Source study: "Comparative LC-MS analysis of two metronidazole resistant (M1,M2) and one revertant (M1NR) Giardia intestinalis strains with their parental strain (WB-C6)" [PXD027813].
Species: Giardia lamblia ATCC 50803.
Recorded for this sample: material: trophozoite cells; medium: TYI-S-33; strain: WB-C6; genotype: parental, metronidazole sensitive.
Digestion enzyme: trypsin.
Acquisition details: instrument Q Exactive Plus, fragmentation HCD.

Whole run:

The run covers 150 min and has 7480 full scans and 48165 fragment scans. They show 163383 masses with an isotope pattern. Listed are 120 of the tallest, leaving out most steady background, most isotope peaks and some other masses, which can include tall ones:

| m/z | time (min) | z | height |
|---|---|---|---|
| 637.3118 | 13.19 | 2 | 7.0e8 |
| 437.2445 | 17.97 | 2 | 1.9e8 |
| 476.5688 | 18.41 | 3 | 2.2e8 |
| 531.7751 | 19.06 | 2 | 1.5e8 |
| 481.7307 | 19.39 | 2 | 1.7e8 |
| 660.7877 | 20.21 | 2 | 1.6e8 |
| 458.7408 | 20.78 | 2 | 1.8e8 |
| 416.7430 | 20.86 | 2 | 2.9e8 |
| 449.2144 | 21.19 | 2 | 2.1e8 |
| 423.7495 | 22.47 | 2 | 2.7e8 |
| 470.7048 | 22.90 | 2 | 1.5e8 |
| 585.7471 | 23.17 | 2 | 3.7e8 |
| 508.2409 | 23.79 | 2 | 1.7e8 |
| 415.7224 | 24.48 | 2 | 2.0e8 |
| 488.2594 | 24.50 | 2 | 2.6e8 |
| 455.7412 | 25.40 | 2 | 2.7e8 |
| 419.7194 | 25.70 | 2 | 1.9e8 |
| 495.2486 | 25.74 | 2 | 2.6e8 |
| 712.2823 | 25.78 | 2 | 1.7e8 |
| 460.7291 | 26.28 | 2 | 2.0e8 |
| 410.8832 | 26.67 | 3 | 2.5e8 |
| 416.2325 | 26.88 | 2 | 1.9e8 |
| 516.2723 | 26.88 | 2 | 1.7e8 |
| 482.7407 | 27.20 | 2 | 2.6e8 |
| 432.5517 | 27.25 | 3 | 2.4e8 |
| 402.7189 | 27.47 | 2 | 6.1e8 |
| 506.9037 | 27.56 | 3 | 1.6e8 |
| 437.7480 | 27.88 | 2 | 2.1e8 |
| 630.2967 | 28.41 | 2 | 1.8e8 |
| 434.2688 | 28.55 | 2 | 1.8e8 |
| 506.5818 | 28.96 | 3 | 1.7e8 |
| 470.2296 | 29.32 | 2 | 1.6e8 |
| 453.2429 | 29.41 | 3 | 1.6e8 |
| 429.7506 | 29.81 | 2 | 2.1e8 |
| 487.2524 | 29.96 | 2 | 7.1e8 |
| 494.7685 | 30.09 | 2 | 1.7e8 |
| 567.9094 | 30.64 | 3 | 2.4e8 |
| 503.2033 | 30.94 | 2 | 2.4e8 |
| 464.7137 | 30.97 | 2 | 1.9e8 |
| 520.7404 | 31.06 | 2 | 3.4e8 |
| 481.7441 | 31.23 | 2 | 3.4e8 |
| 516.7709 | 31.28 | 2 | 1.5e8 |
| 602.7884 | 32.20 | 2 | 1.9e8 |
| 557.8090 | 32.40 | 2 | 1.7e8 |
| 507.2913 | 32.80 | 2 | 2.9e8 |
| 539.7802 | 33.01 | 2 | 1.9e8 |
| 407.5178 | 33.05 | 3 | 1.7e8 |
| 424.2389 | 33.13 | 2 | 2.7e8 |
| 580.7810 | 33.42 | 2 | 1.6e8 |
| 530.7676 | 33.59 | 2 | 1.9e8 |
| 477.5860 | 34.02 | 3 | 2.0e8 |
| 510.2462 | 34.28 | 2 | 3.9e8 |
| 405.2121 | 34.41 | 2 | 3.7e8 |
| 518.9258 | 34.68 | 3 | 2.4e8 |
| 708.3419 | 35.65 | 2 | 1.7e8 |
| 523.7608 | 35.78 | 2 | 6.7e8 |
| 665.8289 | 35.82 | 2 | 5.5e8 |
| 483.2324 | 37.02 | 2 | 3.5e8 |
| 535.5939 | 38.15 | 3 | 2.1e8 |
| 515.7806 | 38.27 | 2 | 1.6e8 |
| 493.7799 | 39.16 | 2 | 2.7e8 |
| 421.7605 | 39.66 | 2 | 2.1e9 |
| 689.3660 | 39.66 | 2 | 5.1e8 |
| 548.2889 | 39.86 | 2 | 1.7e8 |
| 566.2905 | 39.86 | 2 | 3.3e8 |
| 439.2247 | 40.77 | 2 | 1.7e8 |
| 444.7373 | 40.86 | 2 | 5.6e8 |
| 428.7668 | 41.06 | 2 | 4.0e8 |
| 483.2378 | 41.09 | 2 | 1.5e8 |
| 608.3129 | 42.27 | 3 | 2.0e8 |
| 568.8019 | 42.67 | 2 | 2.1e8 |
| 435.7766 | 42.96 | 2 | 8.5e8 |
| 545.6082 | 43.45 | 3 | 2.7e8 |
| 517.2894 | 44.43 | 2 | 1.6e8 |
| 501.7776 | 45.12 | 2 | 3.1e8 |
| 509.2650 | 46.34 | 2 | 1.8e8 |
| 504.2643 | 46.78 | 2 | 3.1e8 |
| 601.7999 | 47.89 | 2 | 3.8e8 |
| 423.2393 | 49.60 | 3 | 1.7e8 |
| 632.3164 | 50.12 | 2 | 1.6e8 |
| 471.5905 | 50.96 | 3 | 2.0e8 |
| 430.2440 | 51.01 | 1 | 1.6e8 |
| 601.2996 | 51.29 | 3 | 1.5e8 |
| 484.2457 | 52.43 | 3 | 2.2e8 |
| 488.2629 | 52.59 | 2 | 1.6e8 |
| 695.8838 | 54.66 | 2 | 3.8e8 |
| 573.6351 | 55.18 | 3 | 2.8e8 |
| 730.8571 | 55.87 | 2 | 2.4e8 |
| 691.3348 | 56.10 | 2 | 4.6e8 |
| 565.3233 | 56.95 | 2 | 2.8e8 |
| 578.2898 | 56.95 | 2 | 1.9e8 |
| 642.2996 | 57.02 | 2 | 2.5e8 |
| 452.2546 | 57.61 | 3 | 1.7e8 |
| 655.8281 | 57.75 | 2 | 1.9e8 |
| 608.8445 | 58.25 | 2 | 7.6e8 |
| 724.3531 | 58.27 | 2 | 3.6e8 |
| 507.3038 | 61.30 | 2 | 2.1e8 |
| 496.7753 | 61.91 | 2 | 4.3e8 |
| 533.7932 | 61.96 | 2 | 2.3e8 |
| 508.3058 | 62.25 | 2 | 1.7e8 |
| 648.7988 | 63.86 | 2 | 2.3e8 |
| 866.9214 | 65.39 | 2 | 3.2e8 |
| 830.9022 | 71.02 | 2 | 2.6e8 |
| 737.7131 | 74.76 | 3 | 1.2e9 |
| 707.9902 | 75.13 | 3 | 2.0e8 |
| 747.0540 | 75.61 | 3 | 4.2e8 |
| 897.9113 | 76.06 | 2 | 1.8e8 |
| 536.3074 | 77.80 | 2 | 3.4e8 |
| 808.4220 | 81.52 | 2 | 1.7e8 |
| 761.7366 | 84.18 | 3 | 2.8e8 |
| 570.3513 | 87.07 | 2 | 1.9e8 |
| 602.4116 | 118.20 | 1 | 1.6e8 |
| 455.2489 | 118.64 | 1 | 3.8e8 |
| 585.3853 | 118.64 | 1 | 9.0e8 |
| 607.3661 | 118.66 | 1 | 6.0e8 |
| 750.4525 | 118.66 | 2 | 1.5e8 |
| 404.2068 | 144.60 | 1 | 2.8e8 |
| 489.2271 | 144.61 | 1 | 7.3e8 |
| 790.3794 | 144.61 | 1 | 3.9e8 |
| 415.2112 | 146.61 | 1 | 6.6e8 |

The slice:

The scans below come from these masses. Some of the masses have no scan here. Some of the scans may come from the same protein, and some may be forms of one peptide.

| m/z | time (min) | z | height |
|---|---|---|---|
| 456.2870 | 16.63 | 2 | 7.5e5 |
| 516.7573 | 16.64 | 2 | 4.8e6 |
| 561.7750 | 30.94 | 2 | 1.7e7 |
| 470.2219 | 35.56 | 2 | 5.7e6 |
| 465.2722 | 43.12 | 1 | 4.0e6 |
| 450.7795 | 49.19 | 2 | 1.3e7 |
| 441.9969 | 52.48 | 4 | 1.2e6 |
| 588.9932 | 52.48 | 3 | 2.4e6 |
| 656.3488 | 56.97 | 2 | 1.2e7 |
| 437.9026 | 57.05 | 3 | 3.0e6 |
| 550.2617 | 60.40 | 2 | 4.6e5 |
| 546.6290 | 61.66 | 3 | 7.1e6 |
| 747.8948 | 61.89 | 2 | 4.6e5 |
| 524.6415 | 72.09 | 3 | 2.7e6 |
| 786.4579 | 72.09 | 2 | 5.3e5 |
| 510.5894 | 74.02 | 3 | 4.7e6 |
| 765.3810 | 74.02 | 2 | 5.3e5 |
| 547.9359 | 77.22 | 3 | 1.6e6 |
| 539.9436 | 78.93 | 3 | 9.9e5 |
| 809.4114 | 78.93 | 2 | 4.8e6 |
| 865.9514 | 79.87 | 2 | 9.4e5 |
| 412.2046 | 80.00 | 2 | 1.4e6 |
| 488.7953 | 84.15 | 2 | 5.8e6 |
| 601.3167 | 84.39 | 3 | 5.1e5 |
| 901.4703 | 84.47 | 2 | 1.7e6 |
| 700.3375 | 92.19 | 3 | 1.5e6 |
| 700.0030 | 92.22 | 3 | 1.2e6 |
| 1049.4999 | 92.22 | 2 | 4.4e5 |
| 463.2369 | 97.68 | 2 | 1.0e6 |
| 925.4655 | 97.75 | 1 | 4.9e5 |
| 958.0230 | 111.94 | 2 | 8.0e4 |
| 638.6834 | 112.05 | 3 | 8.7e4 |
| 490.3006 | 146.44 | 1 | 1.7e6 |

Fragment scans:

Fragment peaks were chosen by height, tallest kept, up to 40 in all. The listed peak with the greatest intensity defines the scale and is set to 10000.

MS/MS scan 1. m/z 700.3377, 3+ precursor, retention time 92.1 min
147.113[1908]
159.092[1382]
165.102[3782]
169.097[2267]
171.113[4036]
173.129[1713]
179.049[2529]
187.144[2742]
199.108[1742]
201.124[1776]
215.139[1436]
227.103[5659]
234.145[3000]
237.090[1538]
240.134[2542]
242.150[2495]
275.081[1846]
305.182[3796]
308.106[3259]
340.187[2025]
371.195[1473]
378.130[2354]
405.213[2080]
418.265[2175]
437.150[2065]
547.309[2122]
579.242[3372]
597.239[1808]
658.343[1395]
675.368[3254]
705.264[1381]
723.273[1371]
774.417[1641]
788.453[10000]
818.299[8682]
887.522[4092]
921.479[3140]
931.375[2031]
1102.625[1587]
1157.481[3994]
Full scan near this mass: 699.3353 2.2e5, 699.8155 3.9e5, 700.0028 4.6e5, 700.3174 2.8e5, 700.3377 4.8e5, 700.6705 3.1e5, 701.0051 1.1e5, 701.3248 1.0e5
Best hit: FC[Carbamidomethyl]EAGTGLC[Carbamidomethyl]NTVLQEIASK selected as M+1
Estimated confidence: secure, 99%
Alternative assignments: none close
From: Vacuolar protein sorting 35 (GL50803_0023833, E2RU45)
Marked peaks:
147.113[1908] y1+
159.092[1382] ?
165.102[3782] ?
169.097[2267] ?
171.113[4036] ?
173.129[1713] ?
179.049[2529] ?
187.144[2742] ?
199.108[1742] ?
201.124[1776] y4-NH3++
215.139[1436] ?
227.103[5659] ?
234.145[3000] y2+
237.090[1538] ?
240.134[2542] ?
242.150[2495] ?
275.081[1846] ?
305.182[3796] y3+
308.106[3259] b2+
340.187[2025] ?
371.195[1473] internal LQE
378.130[2354] ?
405.213[2080] ?
418.265[2175] y4+
437.150[2065] b3+
547.309[2122] y5+
579.242[3372] ?
597.239[1808] ?
658.343[1395] y6-NH3+
675.368[3254] y6+
705.264[1381] b7-H2O+
723.273[1371] b7+
774.417[1641] ?
788.453[10000] y7+
818.299[8682] ?
887.522[4092] y8+
921.479[3140] ?
931.375[2031] ?
1102.625[1587] ?
1157.481[3994] ?

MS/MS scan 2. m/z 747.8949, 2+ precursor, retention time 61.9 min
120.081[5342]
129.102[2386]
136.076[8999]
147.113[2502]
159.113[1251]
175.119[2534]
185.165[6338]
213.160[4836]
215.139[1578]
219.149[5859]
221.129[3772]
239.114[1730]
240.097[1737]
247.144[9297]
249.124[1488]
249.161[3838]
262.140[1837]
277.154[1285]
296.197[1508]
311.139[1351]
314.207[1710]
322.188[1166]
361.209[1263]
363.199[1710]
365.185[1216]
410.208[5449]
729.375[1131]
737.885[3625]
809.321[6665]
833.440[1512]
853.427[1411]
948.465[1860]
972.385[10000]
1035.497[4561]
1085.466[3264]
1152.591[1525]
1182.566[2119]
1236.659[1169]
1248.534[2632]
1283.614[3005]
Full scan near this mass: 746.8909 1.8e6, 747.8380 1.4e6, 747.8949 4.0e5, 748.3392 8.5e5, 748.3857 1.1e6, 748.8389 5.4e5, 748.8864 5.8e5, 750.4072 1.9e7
Best hit: AASIWLEHLNNAR
Estimated confidence: uncertain, 45%
Alternative assignments: none close
From: Vacuolar protein sorting 35 (GL50803_0023833, E2RU45), if the peptide is right
Marked peaks:
120.081[5342] ?
129.102[2386] ?
136.076[8999] ?
147.113[2502] ?
159.113[1251] ?
175.119[2534] y1+
185.165[6338] ?
213.160[4836] ?
215.139[1578] ?
219.149[5859] ?
221.129[3772] ?
239.114[1730] ?
240.097[1737] ?
247.144[9297] ?
249.124[1488] ?
249.161[3838] ?
262.140[1837] ?
277.154[1285] ?
296.197[1508] ?
311.139[1351] ?
314.207[1710] ?
322.188[1166] ?
361.209[1263] ?
363.199[1710] ?
365.185[1216] ?
410.208[5449] ?
729.375[1131] ?
737.885[3625] ?
809.321[6665] ?
833.440[1512] ?
853.427[1411] y7+
948.465[1860] ?
972.385[10000] ?
1035.497[4561] ?
1085.466[3264] ?
1152.591[1525] y9+
1182.566[2119] ?
1236.659[1169] ?
1248.534[2632] ?
1283.614[3005] ?

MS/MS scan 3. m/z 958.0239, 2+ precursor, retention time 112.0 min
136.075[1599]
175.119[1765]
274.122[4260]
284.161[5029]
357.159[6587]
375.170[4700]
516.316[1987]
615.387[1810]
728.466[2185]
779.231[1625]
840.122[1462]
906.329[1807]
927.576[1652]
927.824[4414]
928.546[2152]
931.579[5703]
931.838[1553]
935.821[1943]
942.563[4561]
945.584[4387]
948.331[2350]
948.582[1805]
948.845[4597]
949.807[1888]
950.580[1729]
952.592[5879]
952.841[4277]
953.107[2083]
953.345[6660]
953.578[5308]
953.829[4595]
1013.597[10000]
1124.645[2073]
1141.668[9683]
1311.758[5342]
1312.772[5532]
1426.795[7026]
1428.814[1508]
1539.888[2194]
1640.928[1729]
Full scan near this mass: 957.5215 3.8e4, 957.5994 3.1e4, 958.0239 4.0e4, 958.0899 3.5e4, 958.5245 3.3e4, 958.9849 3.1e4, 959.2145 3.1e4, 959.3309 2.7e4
Best hit: LC[Carbamidomethyl]TIDGLQADVLVEVLR selected as M+1
Estimated confidence: secure, 99%
Alternative assignments: none close
From: Vacuolar protein sorting 35 (GL50803_0023833, E2RU45)
Marked peaks:
136.075[1599] ?
175.119[1765] y1+
274.122[4260] b2+
284.161[5029] ?
357.159[6587] b3-H2O+
375.170[4700] b3+
516.316[1987] y4+
615.387[1810] y5+
728.466[2185] y6+
779.231[1625] ?
840.122[1462] ?
906.329[1807] ?
927.576[1652] ?
927.824[4414] ?
928.546[2152] ?
931.579[5703] ?
931.838[1553] ?
935.821[1943] ?
942.563[4561] y8+
945.584[4387] ?
948.331[2350] ?
948.582[1805] ?
948.845[4597] ?
949.807[1888] ?
950.580[1729] ?
952.592[5879] ?
952.841[4277] ?
953.107[2083] ?
953.345[6660] ?
953.578[5308] ?
953.829[4595] ?
1013.597[10000] y9+
1124.645[2073] y10-NH3+
1141.668[9683] y10+
1311.758[5342] y12+
1312.772[5532] y12+ 13C
1426.795[7026] y13+
1428.814[1508] ?
1539.888[2194] y14+
1640.928[1729] y15+

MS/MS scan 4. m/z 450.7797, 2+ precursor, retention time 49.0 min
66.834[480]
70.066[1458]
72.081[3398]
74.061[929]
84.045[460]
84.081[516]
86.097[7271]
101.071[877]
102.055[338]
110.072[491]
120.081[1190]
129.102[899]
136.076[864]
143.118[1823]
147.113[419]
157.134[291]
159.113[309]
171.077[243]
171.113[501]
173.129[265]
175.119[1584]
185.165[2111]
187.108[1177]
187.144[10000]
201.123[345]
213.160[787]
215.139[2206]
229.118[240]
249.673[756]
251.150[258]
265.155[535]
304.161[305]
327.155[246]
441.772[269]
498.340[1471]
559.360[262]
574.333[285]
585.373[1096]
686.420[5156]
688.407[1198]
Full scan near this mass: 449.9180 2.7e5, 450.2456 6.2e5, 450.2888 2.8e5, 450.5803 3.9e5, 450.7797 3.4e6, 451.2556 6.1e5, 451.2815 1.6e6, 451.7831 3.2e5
Best hit: TLTSPLIR
Estimated confidence: secure, 99%
Alternative assignments: none close
From: Vacuolar protein sorting 35 (GL50803_0023833, E2RU45)
Marked peaks:
66.834[480] ?
70.066[1458] imm P
72.081[3398] ?
74.061[929] a1+
84.045[460] ?
84.081[516] ?
86.097[7271] imm L/I
101.071[877] ?
102.055[338] ?
110.072[491] ?
120.081[1190] ?
129.102[899] ?
136.076[864] ?
143.118[1823] ?
147.113[419] ?
157.134[291] ?
159.113[309] ?
171.077[243] ?
171.113[501] ?
173.129[265] ?
175.119[1584] y1+
185.165[2111] ?
187.108[1177] ?
187.144[10000] a2+
201.123[345] ?
213.160[787] ?
215.139[2206] b2+
229.118[240] ?
249.673[756] y4++
251.150[258] ?
265.155[535] ?
304.161[305] ?
327.155[246] ?
441.772[269] precursor-H2O++
498.340[1471] y4+
559.360[262] ?
574.333[285] ?
585.373[1096] y5+
686.420[5156] y6+
688.407[1198] ?

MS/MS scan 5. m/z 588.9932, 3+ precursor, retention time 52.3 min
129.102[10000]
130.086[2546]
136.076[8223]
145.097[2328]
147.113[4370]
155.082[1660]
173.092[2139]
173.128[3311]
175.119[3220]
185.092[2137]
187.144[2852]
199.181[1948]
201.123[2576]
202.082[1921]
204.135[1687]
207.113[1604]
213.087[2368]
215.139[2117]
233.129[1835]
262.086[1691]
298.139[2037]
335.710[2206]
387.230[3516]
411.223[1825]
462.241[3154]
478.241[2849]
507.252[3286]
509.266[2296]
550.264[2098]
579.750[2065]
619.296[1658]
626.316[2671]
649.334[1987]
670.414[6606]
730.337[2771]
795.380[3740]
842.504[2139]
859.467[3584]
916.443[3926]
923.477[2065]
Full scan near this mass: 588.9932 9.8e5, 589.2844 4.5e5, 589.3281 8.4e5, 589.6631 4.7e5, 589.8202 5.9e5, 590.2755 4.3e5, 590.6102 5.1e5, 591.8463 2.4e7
Best hit: KFLHANPDTAPAELLK
Estimated confidence: probable, 90%
Alternative assignments: none close
From: Vacuolar protein sorting 35 (GL50803_0023833, E2RU45)
Marked peaks:
129.102[10000] y1-H2O+
130.086[2546] y1-NH3+
136.076[8223] ?
145.097[2328] ?
147.113[4370] y1+
155.082[1660] ?
173.092[2139] ?
173.128[3311] ?
175.119[3220] ?
185.092[2137] ?
187.144[2852] y3++
199.181[1948] ?
201.123[2576] ?
202.082[1921] ?
204.135[1687] ?
207.113[1604] ?
213.087[2368] ?
215.139[2117] ?
233.129[1835] ?
262.086[1691] ?
298.139[2037] internal PAE
335.710[2206] y6++
387.230[3516] ?
411.223[1825] internal PAEL
462.241[3154] b8++
478.241[2849] ?
507.252[3286] ?
509.266[2296] ?
550.264[2098] ?
579.750[2065] ?
619.296[1658] ?
626.316[2671] ?
649.334[1987] ?
670.414[6606] y6+
730.337[2771] ?
795.380[3740] ?
842.504[2139] y8+
859.467[3584] ?
916.443[3926] ?
923.477[2065] b8+
Another precursor seems to contribute: SNDPLVDYPR (2+, m/z 588.29): y1+ at 175.119 | b2+ at 202.082 | y4+ at 550.264 | b6+ at 626.316 | y5+ at 649.334 | y7+ at 859.467

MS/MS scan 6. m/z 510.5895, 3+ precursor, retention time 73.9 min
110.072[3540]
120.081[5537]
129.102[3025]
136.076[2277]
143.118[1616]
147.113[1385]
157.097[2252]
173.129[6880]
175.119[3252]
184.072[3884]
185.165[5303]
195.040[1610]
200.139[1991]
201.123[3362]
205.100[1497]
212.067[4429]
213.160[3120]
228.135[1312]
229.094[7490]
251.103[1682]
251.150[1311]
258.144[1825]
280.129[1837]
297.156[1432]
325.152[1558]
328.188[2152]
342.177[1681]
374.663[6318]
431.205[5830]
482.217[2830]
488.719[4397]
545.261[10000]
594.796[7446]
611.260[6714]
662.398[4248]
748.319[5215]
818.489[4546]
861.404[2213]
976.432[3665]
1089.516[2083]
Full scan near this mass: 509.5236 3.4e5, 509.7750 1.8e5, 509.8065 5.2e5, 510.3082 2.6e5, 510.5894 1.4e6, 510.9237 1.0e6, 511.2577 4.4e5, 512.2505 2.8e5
Best hit: NNIVLDLHEFC[Carbamidomethyl]R
Estimated confidence: secure, 99%
Alternative assignments: none close
From: Vacuolar protein sorting 35 (GL50803_0023833, E2RU45)
Marked peaks:
110.072[3540] imm H
120.081[5537] imm F
129.102[3025] ?
136.076[2277] ?
143.118[1616] ?
147.113[1385] ?
157.097[2252] ?
173.129[6880] ?
175.119[3252] y1+
184.072[3884] ?
185.165[5303] internal IV-CO
195.040[1610] ?
200.139[1991] internal NI-CO
201.123[3362] ?
205.100[1497] ?
212.067[4429] b2-NH3+
213.160[3120] internal IV
228.135[1312] internal NI
229.094[7490] b2+
251.103[1682] ?
251.150[1311] internal LH
258.144[1825] ?
280.129[1837] ?
297.156[1432] ?
325.152[1558] b3-NH3+
328.188[2152] internal VLD
342.177[1681] b3+
374.663[6318] y5++
431.205[5830] y6++
482.217[2830] y3+
488.719[4397] y7++
545.261[10000] y8++
594.796[7446] y9++
611.260[6714] y4+
662.398[4248] ?
748.319[5215] y5+
818.489[4546] ?
861.404[2213] y6+
976.432[3665] y7+
1089.516[2083] y8+

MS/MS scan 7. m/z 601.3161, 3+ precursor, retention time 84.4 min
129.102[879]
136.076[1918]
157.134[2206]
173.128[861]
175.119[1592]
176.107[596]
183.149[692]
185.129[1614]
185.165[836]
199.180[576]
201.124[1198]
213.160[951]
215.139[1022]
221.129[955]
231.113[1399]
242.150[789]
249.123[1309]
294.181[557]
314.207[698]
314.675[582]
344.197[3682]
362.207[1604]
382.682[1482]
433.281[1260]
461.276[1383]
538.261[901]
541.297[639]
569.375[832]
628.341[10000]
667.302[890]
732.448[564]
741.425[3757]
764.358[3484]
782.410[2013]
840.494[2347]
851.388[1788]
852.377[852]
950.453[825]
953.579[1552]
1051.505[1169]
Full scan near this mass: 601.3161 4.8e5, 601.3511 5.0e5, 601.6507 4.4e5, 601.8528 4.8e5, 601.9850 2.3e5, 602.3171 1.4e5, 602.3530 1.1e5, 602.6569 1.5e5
Best hit: ALLENPLTVSPEEYAR
Estimated confidence: secure, 99%
Alternative assignments: none close
From: Vacuolar protein sorting 35 (GL50803_0023833, E2RU45)
Marked peaks:
129.102[879] ?
136.076[1918] imm Y
157.134[2206] a2+
173.128[861] ?
175.119[1592] y1+
176.107[596] ?
183.149[692] ?
185.129[1614] b2+
185.165[836] ?
199.180[576] ?
201.124[1198] ?
213.160[951] ?
215.139[1022] ?
221.129[955] ?
231.113[1399] ?
242.150[789] ?
249.123[1309] ?
294.181[557] ?
314.207[698] internal LTV
314.675[582] ?
344.197[3682] ?
362.207[1604] ?
382.682[1482] y6++
433.281[1260] ?
461.276[1383] ?
538.261[901] y4+
541.297[639] b5+
569.375[832] ?
628.341[10000] ?
667.302[890] y5+
732.448[564] ?
741.425[3757] ?
764.358[3484] y6+
782.410[2013] ?
840.494[2347] ?
851.388[1788] y7+
852.377[852] ?
950.453[825] y8+
953.579[1552] ?
1051.505[1169] y9+

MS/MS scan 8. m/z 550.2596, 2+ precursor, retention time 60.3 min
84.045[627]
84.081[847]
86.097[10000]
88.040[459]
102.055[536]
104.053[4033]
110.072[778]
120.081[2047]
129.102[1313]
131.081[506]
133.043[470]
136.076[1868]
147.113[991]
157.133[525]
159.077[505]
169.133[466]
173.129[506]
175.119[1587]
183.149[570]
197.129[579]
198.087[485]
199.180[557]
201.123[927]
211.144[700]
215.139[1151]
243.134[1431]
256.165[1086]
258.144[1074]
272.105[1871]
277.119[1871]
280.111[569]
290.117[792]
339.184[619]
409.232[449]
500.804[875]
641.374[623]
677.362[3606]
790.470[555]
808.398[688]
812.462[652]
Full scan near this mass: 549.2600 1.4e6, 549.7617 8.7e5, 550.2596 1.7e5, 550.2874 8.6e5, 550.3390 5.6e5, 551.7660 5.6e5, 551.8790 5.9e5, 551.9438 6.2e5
Best hit: ASMMPEYLR selected as M+2
Estimated confidence: probable, 90%
Alternative assignments: none close
From: Vacuolar protein sorting 35 (GL50803_0023833, E2RU45)
Marked peaks:
84.045[627] imm E-H2O
84.081[847] ?
86.097[10000] imm L/I
88.040[459] ?
102.055[536] imm E
104.053[4033] imm M
110.072[778] ?
120.081[2047] ?
129.102[1313] ?
131.081[506] a2+
133.043[470] ?
136.076[1868] imm Y
147.113[991] ?
157.133[525] ?
159.077[505] b2+
169.133[466] ?
173.129[506] ?
175.119[1587] y1+
183.149[570] ?
197.129[579] ?
198.087[485] ?
199.180[557] ?
201.123[927] ?
211.144[700] ?
215.139[1151] ?
243.134[1431] ?
256.165[1086] ?
258.144[1074] ?
272.105[1871] b3-H2O+
277.119[1871] ?
280.111[569] ?
290.117[792] b3+
339.184[619] y5++
409.232[449] ?
500.804[875] ?
641.374[623] ?
677.362[3606] y5+
790.470[555] ?
808.398[688] y6+
812.462[652] ?

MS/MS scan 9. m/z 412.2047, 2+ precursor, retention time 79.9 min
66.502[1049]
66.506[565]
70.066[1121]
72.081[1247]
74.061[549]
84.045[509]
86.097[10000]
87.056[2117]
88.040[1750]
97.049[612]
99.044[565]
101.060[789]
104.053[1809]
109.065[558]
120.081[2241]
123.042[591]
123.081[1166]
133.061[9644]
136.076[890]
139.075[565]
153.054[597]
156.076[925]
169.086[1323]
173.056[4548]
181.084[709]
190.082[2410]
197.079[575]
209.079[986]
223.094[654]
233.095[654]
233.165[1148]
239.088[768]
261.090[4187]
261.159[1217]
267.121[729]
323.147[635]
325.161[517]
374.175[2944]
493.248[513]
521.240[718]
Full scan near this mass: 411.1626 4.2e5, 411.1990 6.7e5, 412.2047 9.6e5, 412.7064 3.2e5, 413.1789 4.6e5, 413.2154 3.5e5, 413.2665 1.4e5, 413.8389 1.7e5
Best hit: MEIFLGN
Estimated confidence: favoured, 65%
Alternative assignments: none close
From: Vacuolar protein sorting 35 (GL50803_0023833, E2RU45), if the peptide is right
Marked peaks:
66.502[1049] ?
66.506[565] ?
70.066[1121] ?
72.081[1247] ?
74.061[549] ?
84.045[509] imm E-H2O
86.097[10000] imm L/I
87.056[2117] imm N
88.040[1750] ?
97.049[612] ?
99.044[565] ?
101.060[789] ?
104.053[1809] imm M
109.065[558] ?
120.081[2241] imm F
123.042[591] ?
123.081[1166] ?
133.061[9644] y1+
136.076[890] ?
139.075[565] ?
153.054[597] ?
156.076[925] ?
169.086[1323] ?
173.056[4548] y2-NH3+
181.084[709] ?
190.082[2410] y2+
197.079[575] ?
209.079[986] ?
223.094[654] ?
233.095[654] a2+
233.165[1148] internal IF-CO
239.088[768] ?
261.090[4187] b2+
261.159[1217] internal IF
267.121[729] ?
323.147[635] ?
325.161[517] ?
374.175[2944] b3+
493.248[513] a4+
521.240[718] b4+

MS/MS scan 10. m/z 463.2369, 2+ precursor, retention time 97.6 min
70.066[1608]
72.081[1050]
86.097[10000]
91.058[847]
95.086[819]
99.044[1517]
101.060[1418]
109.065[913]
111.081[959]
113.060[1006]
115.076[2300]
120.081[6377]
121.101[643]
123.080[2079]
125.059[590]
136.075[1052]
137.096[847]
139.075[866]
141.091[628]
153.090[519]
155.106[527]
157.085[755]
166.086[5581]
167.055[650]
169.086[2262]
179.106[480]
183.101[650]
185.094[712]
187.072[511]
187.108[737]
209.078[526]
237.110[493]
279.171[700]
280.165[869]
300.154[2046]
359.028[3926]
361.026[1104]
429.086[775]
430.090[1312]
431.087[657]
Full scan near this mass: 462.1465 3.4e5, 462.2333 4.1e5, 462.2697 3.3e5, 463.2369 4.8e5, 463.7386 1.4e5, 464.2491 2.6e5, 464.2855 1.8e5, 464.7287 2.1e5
Best hit: ADIYPSLF
Estimated confidence: probable, 90%
Alternative assignments: none close
From: Vacuolar protein sorting 35 (GL50803_0023833, E2RU45)
Marked peaks:
70.066[1608] imm P
72.081[1050] ?
86.097[10000] imm L/I
91.058[847] ?
95.086[819] ?
99.044[1517] ?
101.060[1418] ?
109.065[913] ?
111.081[959] ?
113.060[1006] ?
115.076[2300] ?
120.081[6377] imm F
121.101[643] ?
123.080[2079] ?
125.059[590] ?
136.075[1052] imm Y
137.096[847] ?
139.075[866] ?
141.091[628] ?
153.090[519] ?
155.106[527] ?
157.085[755] ?
166.086[5581] y1+
167.055[650] ?
169.086[2262] ?
179.106[480] ?
183.101[650] ?
185.094[712] internal PS
187.072[511] b2+
187.108[737] ?
209.078[526] ?
237.110[493] ?
279.171[700] y2+
280.165[869] ?
300.154[2046] b3+
359.028[3926] ?
361.026[1104] ?
429.086[775] ?
430.090[1312] ?
431.087[657] ?

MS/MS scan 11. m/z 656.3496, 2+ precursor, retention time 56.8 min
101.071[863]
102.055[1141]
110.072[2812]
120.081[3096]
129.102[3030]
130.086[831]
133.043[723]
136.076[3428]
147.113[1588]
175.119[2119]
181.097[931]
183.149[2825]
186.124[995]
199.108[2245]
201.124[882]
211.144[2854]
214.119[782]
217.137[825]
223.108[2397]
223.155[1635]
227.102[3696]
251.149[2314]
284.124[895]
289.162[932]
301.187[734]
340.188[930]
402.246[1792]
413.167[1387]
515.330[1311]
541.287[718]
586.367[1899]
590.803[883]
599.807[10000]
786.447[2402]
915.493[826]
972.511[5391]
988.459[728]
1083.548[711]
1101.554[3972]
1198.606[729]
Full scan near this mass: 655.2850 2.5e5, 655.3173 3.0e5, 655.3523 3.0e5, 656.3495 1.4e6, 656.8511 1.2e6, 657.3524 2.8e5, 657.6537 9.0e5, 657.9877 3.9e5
Best hit: LPEGEEAAILNR
Estimated confidence: secure, 99%
Alternative assignments: none close
From: Vacuolar protein sorting 35 (GL50803_0023833, E2RU45)
Marked peaks:
101.071[863] ?
102.055[1141] imm E
110.072[2812] ?
120.081[3096] ?
129.102[3030] ?
130.086[831] ?
133.043[723] ?
136.076[3428] ?
147.113[1588] ?
175.119[2119] y1+
181.097[931] ?
183.149[2825] a2+
186.124[995] ?
199.108[2245] internal PE-CO
201.124[882] ?
211.144[2854] b2+
214.119[782] ?
217.137[825] ?
223.108[2397] ?
223.155[1635] ?
227.102[3696] internal PE
251.149[2314] ?
284.124[895] internal PEG
289.162[932] y2+
301.187[734] ?
340.188[930] b3+
402.246[1792] y3+
413.167[1387] internal PEGE
515.330[1311] y4+
541.287[718] ?
586.367[1899] y5+
590.803[883] y11-H2O++
599.807[10000] y11++
786.447[2402] y7+
915.493[826] y8+
972.511[5391] y9+
988.459[728] ?
1083.548[711] y10-H2O+
1101.554[3972] y10+
1198.606[729] y11+

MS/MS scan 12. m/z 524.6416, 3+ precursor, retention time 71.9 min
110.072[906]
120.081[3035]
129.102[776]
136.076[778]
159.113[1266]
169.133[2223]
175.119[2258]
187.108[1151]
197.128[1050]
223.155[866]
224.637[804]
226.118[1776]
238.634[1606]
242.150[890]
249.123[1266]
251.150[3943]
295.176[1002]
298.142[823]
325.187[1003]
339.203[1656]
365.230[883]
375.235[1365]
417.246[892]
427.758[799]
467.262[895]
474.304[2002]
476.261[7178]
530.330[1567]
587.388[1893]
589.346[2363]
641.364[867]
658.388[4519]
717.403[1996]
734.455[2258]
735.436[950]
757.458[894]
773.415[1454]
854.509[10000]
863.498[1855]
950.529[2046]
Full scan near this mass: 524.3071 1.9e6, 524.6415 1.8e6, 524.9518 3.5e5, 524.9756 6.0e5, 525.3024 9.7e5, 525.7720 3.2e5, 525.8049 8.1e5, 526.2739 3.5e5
Best hit: HLPQIQPVQLLER selected as M+1
Estimated confidence: secure, 99%
Alternative assignments: none close
From: Vacuolar protein sorting 35 (GL50803_0023833, E2RU45)
Marked peaks:
110.072[906] imm H
120.081[3035] ?
129.102[776] ?
136.076[778] ?
159.113[1266] ?
169.133[2223] internal PV-CO
175.119[2258] y1+
187.108[1151] ?
197.128[1050] internal PV
223.155[866] a2+
224.637[804] ?
226.118[1776] internal PQ
238.634[1606] b4++
242.150[890] internal QI
249.123[1266] ?
251.150[3943] b2+
295.176[1002] b5++
298.142[823] ?
325.187[1003] internal QPV
339.203[1656] internal LPQ
365.230[883] ?
375.235[1365] ?
417.246[892] y3+
427.758[799] y7++
467.262[895] internal PQIQ
474.304[2002] ?
476.261[7178] b4+
530.330[1567] y4+
587.388[1893] ?
589.346[2363] b5+
641.364[867] y5-NH3+
658.388[4519] y5+
717.403[1996] b6+
734.455[2258] ?
735.436[950] ?
757.458[894] y6+
773.415[1454] ?
854.509[10000] y7+
863.498[1855] ?
950.529[2046] ?

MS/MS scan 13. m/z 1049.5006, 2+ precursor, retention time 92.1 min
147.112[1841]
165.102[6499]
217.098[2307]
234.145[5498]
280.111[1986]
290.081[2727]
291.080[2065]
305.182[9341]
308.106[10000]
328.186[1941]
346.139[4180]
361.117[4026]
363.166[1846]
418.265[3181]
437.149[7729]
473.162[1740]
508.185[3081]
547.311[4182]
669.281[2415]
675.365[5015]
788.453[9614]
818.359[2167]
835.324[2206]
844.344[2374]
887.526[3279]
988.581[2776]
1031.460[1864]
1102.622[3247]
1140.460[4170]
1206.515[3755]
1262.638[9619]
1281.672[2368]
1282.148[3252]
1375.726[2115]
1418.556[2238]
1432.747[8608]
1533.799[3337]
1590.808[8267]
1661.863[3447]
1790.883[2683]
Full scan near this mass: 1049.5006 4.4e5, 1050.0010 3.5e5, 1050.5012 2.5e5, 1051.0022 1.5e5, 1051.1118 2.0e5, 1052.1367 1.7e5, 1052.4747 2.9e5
Best hit: FC[Carbamidomethyl]EAGTGLC[Carbamidomethyl]NTVLQEIASK
Estimated confidence: secure, 99%
Alternative assignments: none close
From: Vacuolar protein sorting 35 (GL50803_0023833, E2RU45)
Marked peaks:
147.112[1841] y1+
165.102[6499] ?
217.098[2307] ?
234.145[5498] y2+
280.111[1986] a2+
290.081[2727] internal C[Carbamidomethyl]E
291.080[2065] ?
305.182[9341] y3+
308.106[10000] b2+
328.186[1941] ?
346.139[4180] ?
361.117[4026] internal C[Carbamidomethyl]EA
363.166[1846] ?
418.265[3181] y4+
437.149[7729] b3+
473.162[1740] ?
508.185[3081] b4+
547.311[4182] y5+
669.281[2415] ?
675.365[5015] y6+
788.453[9614] y7+
818.359[2167] b8-H2O+
835.324[2206] ?
844.344[2374] ?
887.526[3279] y8+
988.581[2776] y9+
1031.460[1864] ?
1102.622[3247] y10+
1140.460[4170] ?
1206.515[3755] ?
1262.638[9619] y11+
1281.672[2368] ?
1282.148[3252] ?
1375.726[2115] y12+
1418.556[2238] ?
1432.747[8608] y13+
1533.799[3337] y14+
1590.808[8267] y15+
1661.863[3447] y16+
1790.883[2683] y17+

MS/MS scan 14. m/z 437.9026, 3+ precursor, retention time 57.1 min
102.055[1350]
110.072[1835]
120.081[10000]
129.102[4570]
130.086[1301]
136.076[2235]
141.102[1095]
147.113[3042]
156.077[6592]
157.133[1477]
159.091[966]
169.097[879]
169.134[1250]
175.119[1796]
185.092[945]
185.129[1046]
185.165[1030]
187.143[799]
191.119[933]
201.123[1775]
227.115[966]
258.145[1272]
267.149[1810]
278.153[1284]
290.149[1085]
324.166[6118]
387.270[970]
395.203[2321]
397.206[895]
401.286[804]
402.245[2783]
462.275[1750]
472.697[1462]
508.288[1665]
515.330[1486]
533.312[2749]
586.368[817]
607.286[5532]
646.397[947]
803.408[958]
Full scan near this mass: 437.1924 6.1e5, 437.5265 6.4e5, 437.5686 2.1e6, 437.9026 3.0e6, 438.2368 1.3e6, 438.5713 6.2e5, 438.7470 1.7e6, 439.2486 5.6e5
The same neutral mass as scan 11, at another charge and at about the same time. The peaks in common include that scan's y1+, y3+, y4+ and y5+.
Best hit: LPEGEEAAILNR
Estimated confidence: probable, 90%
Alternative assignments: none close
From: Vacuolar protein sorting 35 (GL50803_0023833, E2RU45)
Marked peaks:
102.055[1350] imm E
110.072[1835] ?
120.081[10000] ?
129.102[4570] ?
130.086[1301] ?
136.076[2235] ?
141.102[1095] ?
147.113[3042] ?
156.077[6592] ?
157.133[1477] ?
159.091[966] ?
169.097[879] ?
169.134[1250] ?
175.119[1796] y1+
185.092[945] ?
185.129[1046] ?
185.165[1030] ?
187.143[799] ?
191.119[933] ?
201.123[1775] ?
227.115[966] ?
258.145[1272] ?
267.149[1810] ?
278.153[1284] ?
290.149[1085] ?
324.166[6118] ?
387.270[970] ?
395.203[2321] ?
397.206[895] b4+
401.286[804] ?
402.245[2783] y3+
462.275[1750] ?
472.697[1462] ?
508.288[1665] ?
515.330[1486] y4+
533.312[2749] ?
586.368[817] y5+
607.286[5532] ?
646.397[947] ?
803.408[958] ?

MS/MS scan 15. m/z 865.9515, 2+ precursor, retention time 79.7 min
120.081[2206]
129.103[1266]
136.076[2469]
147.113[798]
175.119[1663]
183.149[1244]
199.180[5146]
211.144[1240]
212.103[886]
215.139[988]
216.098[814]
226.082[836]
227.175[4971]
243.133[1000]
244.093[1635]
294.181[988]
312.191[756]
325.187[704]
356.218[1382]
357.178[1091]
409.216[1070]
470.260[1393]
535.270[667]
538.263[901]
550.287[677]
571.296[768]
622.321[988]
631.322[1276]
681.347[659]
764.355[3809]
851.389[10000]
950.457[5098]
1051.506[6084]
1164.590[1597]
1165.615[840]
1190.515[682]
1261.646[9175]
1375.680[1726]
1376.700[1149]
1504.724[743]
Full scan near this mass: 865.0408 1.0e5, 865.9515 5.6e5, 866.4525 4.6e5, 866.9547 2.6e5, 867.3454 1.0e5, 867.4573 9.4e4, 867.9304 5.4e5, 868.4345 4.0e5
Compared with scan 7, this peptide measures about 71.04 Da lighter. Shared peaks include that scan's y1+, y4+, y6+, y7+, y8+ and y9+. Shifted by that mass: that scan's b5+ to 470.260 (b4+ here).
Best hit: LLENPLTVSPEEYAR
Estimated confidence: secure, 99%
Alternative assignments: none close
From: Vacuolar protein sorting 35 (GL50803_0023833, E2RU45)
Marked peaks:
120.081[2206] ?
129.103[1266] ?
136.076[2469] imm Y
147.113[798] ?
175.119[1663] y1+
183.149[1244] internal PL-CO
199.180[5146] a2+
211.144[1240] internal PL
212.103[886] internal NP
215.139[988] internal LT
216.098[814] internal EN-CO
226.082[836] internal EN-H2O
227.175[4971] b2+
243.133[1000] internal LE
244.093[1635] internal EN
294.181[988] internal PLT-H2O
312.191[756] internal PLT
325.187[704] internal NPL
356.218[1382] b3+
357.178[1091] internal LEN
409.216[1070] y3+
470.260[1393] b4+
535.270[667] ?
538.263[901] y4+
550.287[677] b5-NH3+
571.296[768] ?
622.321[988] y11-H2O++
631.322[1276] y11++
681.347[659] ?
764.355[3809] y6+
851.389[10000] y7+
950.457[5098] y8+
1051.506[6084] y9+
1164.590[1597] y10+
1165.615[840] ?
1190.515[682] ?
1261.646[9175] y11+
1375.680[1726] y12+
1376.700[1149] ?
1504.724[743] y13+

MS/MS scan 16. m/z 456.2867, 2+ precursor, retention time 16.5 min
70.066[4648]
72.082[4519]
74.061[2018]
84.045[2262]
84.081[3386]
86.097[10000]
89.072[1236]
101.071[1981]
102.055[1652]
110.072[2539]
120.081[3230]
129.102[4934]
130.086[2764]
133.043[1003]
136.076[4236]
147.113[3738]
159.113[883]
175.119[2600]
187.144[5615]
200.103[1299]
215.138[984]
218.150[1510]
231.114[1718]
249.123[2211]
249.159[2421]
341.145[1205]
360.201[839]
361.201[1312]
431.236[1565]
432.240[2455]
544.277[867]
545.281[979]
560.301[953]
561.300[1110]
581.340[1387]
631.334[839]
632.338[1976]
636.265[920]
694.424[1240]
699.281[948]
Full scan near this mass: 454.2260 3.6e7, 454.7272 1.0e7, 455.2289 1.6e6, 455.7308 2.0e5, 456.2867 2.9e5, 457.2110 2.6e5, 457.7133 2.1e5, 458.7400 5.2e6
Best hit: ERPVVLAK
Estimated confidence: probable, 90%
Alternative assignments: none close
From: Vacuolar protein sorting 35 (GL50803_0023833, E2RU45)
Marked peaks:
70.066[4648] imm P
72.082[4519] imm V
74.061[2018] ?
84.045[2262] imm E-H2O
84.081[3386] imm K-NH3
86.097[10000] imm L/I
89.072[1236] ?
101.071[1981] ?
102.055[1652] a1+
110.072[2539] ?
120.081[3230] ?
129.102[4934] y1-H2O+
130.086[2764] y1-NH3+
133.043[1003] ?
136.076[4236] ?
147.113[3738] y1+
159.113[883] ?
175.119[2600] ?
187.144[5615] ?
200.103[1299] ?
215.138[984] ?
218.150[1510] y2+
231.114[1718] ?
249.123[2211] ?
249.159[2421] ?
341.145[1205] ?
360.201[839] ?
361.201[1312] ?
431.236[1565] ?
432.240[2455] ?
544.277[867] ?
545.281[979] ?
560.301[953] ?
561.300[1110] ?
581.340[1387] b5+
631.334[839] ?
632.338[1976] ?
636.265[920] ?
694.424[1240] b6+
699.281[948] ?

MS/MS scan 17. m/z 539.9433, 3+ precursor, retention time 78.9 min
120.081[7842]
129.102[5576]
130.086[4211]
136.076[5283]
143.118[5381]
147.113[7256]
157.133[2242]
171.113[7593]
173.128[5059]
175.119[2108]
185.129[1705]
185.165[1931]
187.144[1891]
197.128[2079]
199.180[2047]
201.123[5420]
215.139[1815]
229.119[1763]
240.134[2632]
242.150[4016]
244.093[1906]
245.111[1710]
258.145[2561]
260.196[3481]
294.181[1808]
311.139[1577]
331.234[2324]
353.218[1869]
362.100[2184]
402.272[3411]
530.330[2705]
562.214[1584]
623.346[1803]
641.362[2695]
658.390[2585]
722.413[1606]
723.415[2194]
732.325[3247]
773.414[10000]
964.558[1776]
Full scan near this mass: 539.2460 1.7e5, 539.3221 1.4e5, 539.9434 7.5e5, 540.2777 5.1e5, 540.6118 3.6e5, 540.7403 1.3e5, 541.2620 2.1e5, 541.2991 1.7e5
Best hit: VASLMDDIDQQAAIK
Estimated confidence: secure, 99%
Alternative assignments: none close
From: Vacuolar protein sorting 35 (GL50803_0023833, E2RU45)
Marked peaks:
120.081[7842] ?
129.102[5576] y1-H2O+
130.086[4211] y1-NH3+
136.076[5283] ?
143.118[5381] a2+
147.113[7256] y1+
157.133[2242] internal AI-CO
171.113[7593] b2+
173.128[5059] internal SL-CO
175.119[2108] ?
185.129[1705] internal AI
185.165[1931] ?
187.144[1891] ?
197.128[2079] ?
199.180[2047] ?
201.123[5420] internal SL
215.139[1815] ?
229.119[1763] internal DI
240.134[2632] b3-H2O+
242.150[4016] ?
244.093[1906] internal DQ
245.111[1710] ?
258.145[2561] b3+
260.196[3481] y2+
294.181[1808] ?
311.139[1577] ?
331.234[2324] y3+
353.218[1869] b4-H2O+
362.100[2184] internal MDD
402.272[3411] y4+
530.330[2705] y5+
562.214[1584] ?
623.346[1803] ?
641.362[2695] y6-NH3+
658.390[2585] y6+
722.413[1606] ?
723.415[2194] ?
732.325[3247] b7+
773.414[10000] y7+
964.558[1776] ?

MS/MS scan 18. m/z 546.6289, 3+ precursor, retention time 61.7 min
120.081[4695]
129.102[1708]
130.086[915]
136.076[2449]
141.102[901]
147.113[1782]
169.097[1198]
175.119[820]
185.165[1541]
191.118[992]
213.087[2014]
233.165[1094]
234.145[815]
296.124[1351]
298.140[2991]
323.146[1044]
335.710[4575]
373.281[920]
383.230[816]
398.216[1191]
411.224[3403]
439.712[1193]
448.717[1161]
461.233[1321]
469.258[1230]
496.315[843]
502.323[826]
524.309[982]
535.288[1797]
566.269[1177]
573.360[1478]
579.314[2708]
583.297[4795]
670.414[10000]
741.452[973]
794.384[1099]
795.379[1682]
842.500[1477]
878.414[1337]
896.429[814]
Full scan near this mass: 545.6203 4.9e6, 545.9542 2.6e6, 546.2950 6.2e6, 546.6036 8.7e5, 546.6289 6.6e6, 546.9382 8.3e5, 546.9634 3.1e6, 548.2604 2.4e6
Best hit: FLHANPDTAPAELLK selected as M+1
Estimated confidence: secure, 99%
Alternative assignments: none close
From: Vacuolar protein sorting 35 (GL50803_0023833, E2RU45)
Marked peaks:
120.081[4695] imm F
129.102[1708] y1-H2O+
130.086[915] y1-NH3+
136.076[2449] ?
141.102[901] internal AP-CO
147.113[1782] y1+
169.097[1198] internal AP
175.119[820] ?
185.165[1541] ?
191.118[992] ?
213.087[2014] internal PD
233.165[1094] a2+
234.145[815] ?
296.124[1351] ?
298.140[2991] internal PAE
323.146[1044] internal HAN
335.710[4575] y6++
373.281[920] y3+
383.230[816] ?
398.216[1191] b3+
411.224[3403] internal PAEL
439.712[1193] b8-H2O++
448.717[1161] b8++
461.233[1321] ?
469.258[1230] b4+
496.315[843] ?
502.323[826] y4+
524.309[982] internal PAELL
535.288[1797] ?
566.269[1177] b5-NH3+
573.360[1478] y5+
579.314[2708] ?
583.297[4795] b5+
670.414[10000] y6+
741.452[973] y7+
794.384[1099] ?
795.379[1682] b7+
842.500[1477] y8+
878.414[1337] b8-H2O+
896.429[814] b8+

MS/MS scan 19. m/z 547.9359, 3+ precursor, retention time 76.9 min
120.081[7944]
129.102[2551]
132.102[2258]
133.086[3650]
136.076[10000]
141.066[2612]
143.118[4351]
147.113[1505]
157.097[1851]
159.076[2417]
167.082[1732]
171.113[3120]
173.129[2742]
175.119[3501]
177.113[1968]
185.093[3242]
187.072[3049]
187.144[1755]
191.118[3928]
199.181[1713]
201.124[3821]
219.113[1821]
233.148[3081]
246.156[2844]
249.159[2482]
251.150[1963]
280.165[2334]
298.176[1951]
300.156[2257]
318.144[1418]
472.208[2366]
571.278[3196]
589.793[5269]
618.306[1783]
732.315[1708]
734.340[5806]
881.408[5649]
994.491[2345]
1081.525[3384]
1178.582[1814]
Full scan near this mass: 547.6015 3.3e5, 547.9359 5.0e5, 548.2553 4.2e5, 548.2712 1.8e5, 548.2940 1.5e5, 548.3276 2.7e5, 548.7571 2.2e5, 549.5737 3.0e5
Best hit: ADIYPSLFYVC[Carbamidomethyl]HR selected as M+1
Estimated confidence: secure, 99%
Alternative assignments: none close
From: Vacuolar protein sorting 35 (GL50803_0023833, E2RU45)
Marked peaks:
120.081[7944] imm F
129.102[2551] ?
132.102[2258] ?
133.086[3650] ?
136.076[10000] imm Y
141.066[2612] ?
143.118[4351] ?
147.113[1505] ?
157.097[1851] internal PS-CO
159.076[2417] a2+
167.082[1732] internal PS-H2O
171.113[3120] ?
173.129[2742] internal SL-CO
175.119[3501] y1+
177.113[1968] ?
185.093[3242] internal PS
187.072[3049] b2+
187.144[1755] ?
191.118[3928] ?
199.181[1713] ?
201.124[3821] internal SL
219.113[1821] ?
233.148[3081] ?
246.156[2844] ?
249.159[2482] ?
251.150[1963] ?
280.165[2334] internal PSL-H2O
298.176[1951] internal PSL
300.156[2257] b3+
318.144[1418] ?
472.208[2366] y3+
571.278[3196] y4+
589.793[5269] y9++
618.306[1783] ?
732.315[1708] ?
734.340[5806] y5+
881.408[5649] y6+
994.491[2345] y7+
1081.525[3384] y8+
1178.582[1814] y9+

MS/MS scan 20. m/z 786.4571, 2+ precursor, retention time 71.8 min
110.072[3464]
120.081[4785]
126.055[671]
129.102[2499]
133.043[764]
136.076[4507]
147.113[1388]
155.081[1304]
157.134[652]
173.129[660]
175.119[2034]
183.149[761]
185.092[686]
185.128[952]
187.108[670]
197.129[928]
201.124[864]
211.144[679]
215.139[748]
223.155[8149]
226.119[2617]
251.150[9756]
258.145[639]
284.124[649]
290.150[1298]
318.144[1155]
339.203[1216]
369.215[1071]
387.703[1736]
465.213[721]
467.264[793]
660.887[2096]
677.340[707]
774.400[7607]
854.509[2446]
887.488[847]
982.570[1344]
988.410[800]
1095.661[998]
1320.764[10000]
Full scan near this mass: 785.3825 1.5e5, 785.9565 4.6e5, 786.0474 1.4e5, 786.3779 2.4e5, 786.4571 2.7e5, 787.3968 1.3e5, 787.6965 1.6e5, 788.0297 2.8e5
Best hit: HLPQIQPVQLLER selected as M+1
Estimated confidence: favoured, 80%
Alternative assignments: none close
From: Vacuolar protein sorting 35 (GL50803_0023833, E2RU45), if the peptide is right
Marked peaks:
110.072[3464] imm H
120.081[4785] ?
126.055[671] ?
129.102[2499] ?
133.043[764] ?
136.076[4507] ?
147.113[1388] ?
155.081[1304] ?
157.134[652] ?
173.129[660] ?
175.119[2034] y1+
183.149[761] internal LP-CO
185.092[686] ?
185.128[952] ?
187.108[670] ?
197.129[928] internal PV
201.124[864] ?
211.144[679] internal LP
215.139[748] ?
223.155[8149] a2+
226.119[2617] internal PQ
251.150[9756] b2+
258.145[639] ?
284.124[649] ?
290.150[1298] ?
318.144[1155] ?
339.203[1216] internal LPQ
369.215[1071] ?
387.703[1736] ?
465.213[721] ?
467.264[793] internal PQIQ
660.887[2096] y11++
677.340[707] ?
774.400[7607] ?
854.509[2446] y7+
887.488[847] ?
982.570[1344] y8+
988.410[800] ?
1095.661[998] y9+
1320.764[10000] y11+

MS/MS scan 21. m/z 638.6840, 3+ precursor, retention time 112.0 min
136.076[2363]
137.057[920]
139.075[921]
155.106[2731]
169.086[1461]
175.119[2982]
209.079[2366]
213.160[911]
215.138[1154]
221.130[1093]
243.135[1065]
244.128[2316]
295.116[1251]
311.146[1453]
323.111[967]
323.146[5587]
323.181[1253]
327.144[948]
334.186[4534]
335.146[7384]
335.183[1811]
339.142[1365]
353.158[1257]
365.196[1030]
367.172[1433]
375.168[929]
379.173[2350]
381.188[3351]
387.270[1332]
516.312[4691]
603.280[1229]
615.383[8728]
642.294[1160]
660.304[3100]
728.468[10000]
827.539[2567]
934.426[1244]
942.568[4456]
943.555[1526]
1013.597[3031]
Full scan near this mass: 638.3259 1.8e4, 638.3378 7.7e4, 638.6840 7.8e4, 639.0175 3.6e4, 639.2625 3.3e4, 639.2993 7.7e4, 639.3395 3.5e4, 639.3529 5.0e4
Best hit: LC[Carbamidomethyl]TIDGLQADVLVEVLR
Estimated confidence: secure, 98%
Alternative assignments: none close
From: Vacuolar protein sorting 35 (GL50803_0023833, E2RU45)
Marked peaks:
136.076[2363] ?
137.057[920] ?
139.075[921] ?
155.106[2731] ?
169.086[1461] ?
175.119[2982] y1+
209.079[2366] ?
213.160[911] internal VL
215.138[1154] internal TI
221.130[1093] ?
243.135[1065] ?
244.128[2316] ?
295.116[1251] ?
311.146[1453] ?
323.111[967] ?
323.146[5587] ?
323.181[1253] ?
327.144[948] ?
334.186[4534] ?
335.146[7384] ?
335.183[1811] ?
339.142[1365] ?
353.158[1257] ?
365.196[1030] ?
367.172[1433] ?
375.168[929] b3+
379.173[2350] ?
381.188[3351] ?
387.270[1332] y3+
516.312[4691] y4+
603.280[1229] b5+
615.383[8728] y5+
642.294[1160] b6-H2O+
660.304[3100] b6+
728.468[10000] y6+
827.539[2567] y7+
934.426[1244] ?
942.568[4456] y8+
943.555[1526] ?
1013.597[3031] y9+

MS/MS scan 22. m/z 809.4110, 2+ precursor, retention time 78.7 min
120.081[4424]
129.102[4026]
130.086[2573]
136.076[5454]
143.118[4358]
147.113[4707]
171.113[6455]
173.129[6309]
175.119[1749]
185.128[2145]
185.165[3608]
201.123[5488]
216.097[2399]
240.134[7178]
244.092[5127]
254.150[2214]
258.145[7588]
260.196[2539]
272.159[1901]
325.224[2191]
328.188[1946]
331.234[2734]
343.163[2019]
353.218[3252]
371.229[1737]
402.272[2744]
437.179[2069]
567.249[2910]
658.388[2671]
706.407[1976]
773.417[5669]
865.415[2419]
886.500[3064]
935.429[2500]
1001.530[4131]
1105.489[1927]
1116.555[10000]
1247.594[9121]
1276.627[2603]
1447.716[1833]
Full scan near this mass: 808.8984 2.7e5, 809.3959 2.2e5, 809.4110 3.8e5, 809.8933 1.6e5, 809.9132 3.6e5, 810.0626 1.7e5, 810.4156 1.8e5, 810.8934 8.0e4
The same neutral mass as scan 17, at another charge and at about the same time. Recurring here: scan 17's b2+, b3+, y1+, y2+, y3+, y4+, y6+ and y7+.
Best hit: VASLMDDIDQQAAIK
Estimated confidence: secure, 99%
Alternative assignments: none close
From: Vacuolar protein sorting 35 (GL50803_0023833, E2RU45)
Marked peaks:
120.081[4424] ?
129.102[4026] y1-H2O+
130.086[2573] y1-NH3+
136.076[5454] ?
143.118[4358] a2+
147.113[4707] y1+
171.113[6455] b2+
173.129[6309] internal SL-CO
175.119[1749] ?
185.128[2145] internal AI
185.165[3608] ?
201.123[5488] internal SL
216.097[2399] internal DQ-CO
240.134[7178] b3-H2O+
244.092[5127] internal DQ
254.150[2214] internal ASL-H2O
258.145[7588] b3+
260.196[2539] y2+
272.159[1901] internal ASL
325.224[2191] ?
328.188[1946] ?
331.234[2734] y3+
343.163[2019] ?
353.218[3252] b4-H2O+
371.229[1737] b4+
402.272[2744] y4+
437.179[2069] ?
567.249[2910] ?
658.388[2671] y6+
706.407[1976] ?
773.417[5669] y7+
865.415[2419] ?
886.500[3064] y8+
935.429[2500] ?
1001.530[4131] y9+
1105.489[1927] ?
1116.555[10000] y10+
1247.594[9121] y11+
1276.627[2603] ?
1447.716[1833] y13+

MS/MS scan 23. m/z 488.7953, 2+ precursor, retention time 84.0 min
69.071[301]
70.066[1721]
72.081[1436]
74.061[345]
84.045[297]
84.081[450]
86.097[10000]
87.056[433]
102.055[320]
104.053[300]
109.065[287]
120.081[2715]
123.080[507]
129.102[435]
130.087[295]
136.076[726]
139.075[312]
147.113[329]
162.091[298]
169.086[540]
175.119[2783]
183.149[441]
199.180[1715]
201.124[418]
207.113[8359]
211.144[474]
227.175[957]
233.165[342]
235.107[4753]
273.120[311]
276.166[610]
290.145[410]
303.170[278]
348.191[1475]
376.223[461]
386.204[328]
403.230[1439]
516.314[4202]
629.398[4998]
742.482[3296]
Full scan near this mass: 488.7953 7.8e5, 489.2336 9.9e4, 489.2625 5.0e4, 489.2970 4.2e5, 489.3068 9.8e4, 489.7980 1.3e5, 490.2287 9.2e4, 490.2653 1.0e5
Best hit: SFIILLDR
Estimated confidence: secure, 99%
Alternative assignments: none close
From: Vacuolar protein sorting 35 (GL50803_0023833, E2RU45)
Marked peaks:
69.071[301] ?
70.066[1721] ?
72.081[1436] ?
74.061[345] ?
84.045[297] ?
84.081[450] ?
86.097[10000] imm L/I
87.056[433] ?
102.055[320] ?
104.053[300] ?
109.065[287] ?
120.081[2715] imm F
123.080[507] ?
129.102[435] ?
130.087[295] ?
136.076[726] ?
139.075[312] ?
147.113[329] ?
162.091[298] ?
169.086[540] ?
175.119[2783] y1+
183.149[441] ?
199.180[1715] internal II-CO
201.124[418] ?
207.113[8359] a2+
211.144[474] ?
227.175[957] internal II
233.165[342] ?
235.107[4753] b2+
273.120[311] y2-NH3+
276.166[610] ?
290.145[410] y2+
303.170[278] ?
348.191[1475] b3+
376.223[461] ?
386.204[328] y3-NH3+
403.230[1439] y3+
516.314[4202] y4+
629.398[4998] y5+
742.482[3296] y6+

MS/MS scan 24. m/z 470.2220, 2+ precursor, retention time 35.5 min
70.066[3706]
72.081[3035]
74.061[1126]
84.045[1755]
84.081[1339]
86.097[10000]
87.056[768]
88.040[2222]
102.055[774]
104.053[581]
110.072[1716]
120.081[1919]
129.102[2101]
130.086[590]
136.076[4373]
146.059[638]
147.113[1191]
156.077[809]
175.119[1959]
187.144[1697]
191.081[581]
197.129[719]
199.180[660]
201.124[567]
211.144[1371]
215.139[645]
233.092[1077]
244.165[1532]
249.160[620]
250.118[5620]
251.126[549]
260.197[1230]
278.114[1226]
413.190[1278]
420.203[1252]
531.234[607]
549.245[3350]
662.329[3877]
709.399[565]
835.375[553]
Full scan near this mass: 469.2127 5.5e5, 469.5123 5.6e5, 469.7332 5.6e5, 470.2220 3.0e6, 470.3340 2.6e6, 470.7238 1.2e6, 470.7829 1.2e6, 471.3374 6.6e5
Best hit: NYIEMNR
Estimated confidence: secure, 99%
Alternative assignments: none close
From: Vacuolar protein sorting 35 (GL50803_0023833, E2RU45)
Marked peaks:
70.066[3706] ?
72.081[3035] ?
74.061[1126] ?
84.045[1755] imm E-H2O
84.081[1339] ?
86.097[10000] imm L/I
87.056[768] a1+
88.040[2222] ?
102.055[774] imm E
104.053[581] imm M
110.072[1716] ?
120.081[1919] ?
129.102[2101] ?
130.086[590] ?
136.076[4373] imm Y
146.059[638] ?
147.113[1191] ?
156.077[809] ?
175.119[1959] y1+
187.144[1697] ?
191.081[581] ?
197.129[719] ?
199.180[660] ?
201.124[567] ?
211.144[1371] ?
215.139[645] ?
233.092[1077] ?
244.165[1532] ?
249.160[620] ?
250.118[5620] a2+
251.126[549] ?
260.197[1230] ?
278.114[1226] b2+
413.190[1278] ?
420.203[1252] y3+
531.234[607] y4-H2O+
549.245[3350] y4+
662.329[3877] y5+
709.399[565] ?
835.375[553] ?

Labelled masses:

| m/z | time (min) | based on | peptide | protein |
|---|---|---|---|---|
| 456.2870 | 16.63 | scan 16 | ERPVVLAK | Vacuolar protein sorting 35 (E2RU45) |
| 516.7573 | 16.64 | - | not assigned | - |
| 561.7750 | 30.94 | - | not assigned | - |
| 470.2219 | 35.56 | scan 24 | NYIEMNR | Vacuolar protein sorting 35 (E2RU45) |
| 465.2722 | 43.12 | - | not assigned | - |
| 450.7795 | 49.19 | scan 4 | TLTSPLIR | Vacuolar protein sorting 35 (E2RU45) |
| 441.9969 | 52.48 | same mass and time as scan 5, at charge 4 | KFLHANPDTAPAELLK | Vacuolar protein sorting 35 (E2RU45) |
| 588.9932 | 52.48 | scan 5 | KFLHANPDTAPAELLK | Vacuolar protein sorting 35 (E2RU45) |
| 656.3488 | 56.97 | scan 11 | LPEGEEAAILNR | Vacuolar protein sorting 35 (E2RU45) |
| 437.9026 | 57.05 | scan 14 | LPEGEEAAILNR | Vacuolar protein sorting 35 (E2RU45) |
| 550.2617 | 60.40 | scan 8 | ASMMPEYLR selected as M+2 | Vacuolar protein sorting 35 (E2RU45) |
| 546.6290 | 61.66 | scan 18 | FLHANPDTAPAELLK selected as M+1 | Vacuolar protein sorting 35 (E2RU45) |
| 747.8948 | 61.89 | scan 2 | AASIWLEHLNNAR (only a guess) | Vacuolar protein sorting 35 (E2RU45), if the peptide is right |
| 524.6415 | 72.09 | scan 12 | HLPQIQPVQLLER selected as M+1 | Vacuolar protein sorting 35 (E2RU45) |
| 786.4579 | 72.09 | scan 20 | HLPQIQPVQLLER selected as M+1 (uncertain) | Vacuolar protein sorting 35 (E2RU45), if the peptide is right |
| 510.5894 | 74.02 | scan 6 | NNIVLDLHEFC[Carbamidomethyl]R | Vacuolar protein sorting 35 (E2RU45) |
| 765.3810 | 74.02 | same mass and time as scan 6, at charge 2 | NNIVLDLHEFC[Carbamidomethyl]R | Vacuolar protein sorting 35 (E2RU45) |
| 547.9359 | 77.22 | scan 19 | ADIYPSLFYVC[Carbamidomethyl]HR selected as M+1 | Vacuolar protein sorting 35 (E2RU45) |
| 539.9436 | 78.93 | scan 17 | VASLMDDIDQQAAIK | Vacuolar protein sorting 35 (E2RU45) |
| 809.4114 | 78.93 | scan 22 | VASLMDDIDQQAAIK | Vacuolar protein sorting 35 (E2RU45) |
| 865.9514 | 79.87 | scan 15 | LLENPLTVSPEEYAR | Vacuolar protein sorting 35 (E2RU45) |
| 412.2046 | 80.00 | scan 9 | MEIFLGN (uncertain) | Vacuolar protein sorting 35 (E2RU45), if the peptide is right |
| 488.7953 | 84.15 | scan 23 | SFIILLDR | Vacuolar protein sorting 35 (E2RU45) |
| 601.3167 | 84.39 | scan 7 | ALLENPLTVSPEEYAR | Vacuolar protein sorting 35 (E2RU45) |
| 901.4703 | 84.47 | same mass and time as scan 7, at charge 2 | ALLENPLTVSPEEYAR | Vacuolar protein sorting 35 (E2RU45) |
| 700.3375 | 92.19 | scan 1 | FC[Carbamidomethyl]EAGTGLC[Carbamidomethyl]NTVLQEIASK selected as M+1 | Vacuolar protein sorting 35 (E2RU45) |
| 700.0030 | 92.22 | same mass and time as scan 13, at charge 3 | FC[Carbamidomethyl]EAGTGLC[Carbamidomethyl]NTVLQEIASK | Vacuolar protein sorting 35 (E2RU45) |
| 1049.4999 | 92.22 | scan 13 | FC[Carbamidomethyl]EAGTGLC[Carbamidomethyl]NTVLQEIASK | Vacuolar protein sorting 35 (E2RU45) |
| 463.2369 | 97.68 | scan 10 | ADIYPSLF | Vacuolar protein sorting 35 (E2RU45) |
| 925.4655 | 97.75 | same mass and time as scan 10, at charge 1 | ADIYPSLF | Vacuolar protein sorting 35 (E2RU45) |
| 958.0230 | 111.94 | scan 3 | LC[Carbamidomethyl]TIDGLQADVLVEVLR selected as M+1 | Vacuolar protein sorting 35 (E2RU45) |
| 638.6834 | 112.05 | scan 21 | LC[Carbamidomethyl]TIDGLQADVLVEVLR | Vacuolar protein sorting 35 (E2RU45) |
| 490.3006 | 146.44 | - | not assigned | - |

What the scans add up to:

- Scans 1, 3, 4, 5, 6, 7, 8, 10, 11, 12, 13, 14, 15, 16, 17, 18, 19, 21, 22, 23 and 24: 17 peptides of Vacuolar protein sorting 35 (GL50803_0023833, E2RU45). These scans cover residues 142-157, 172-183, 230-236, 276-292, 339-346, 364-382, 452-464, 472-479, 482-490, 519-534, 591-603, 613-627, 691-702 and 715-722 of its 765 residues. Scans 2, 9 and 20 may belong here too.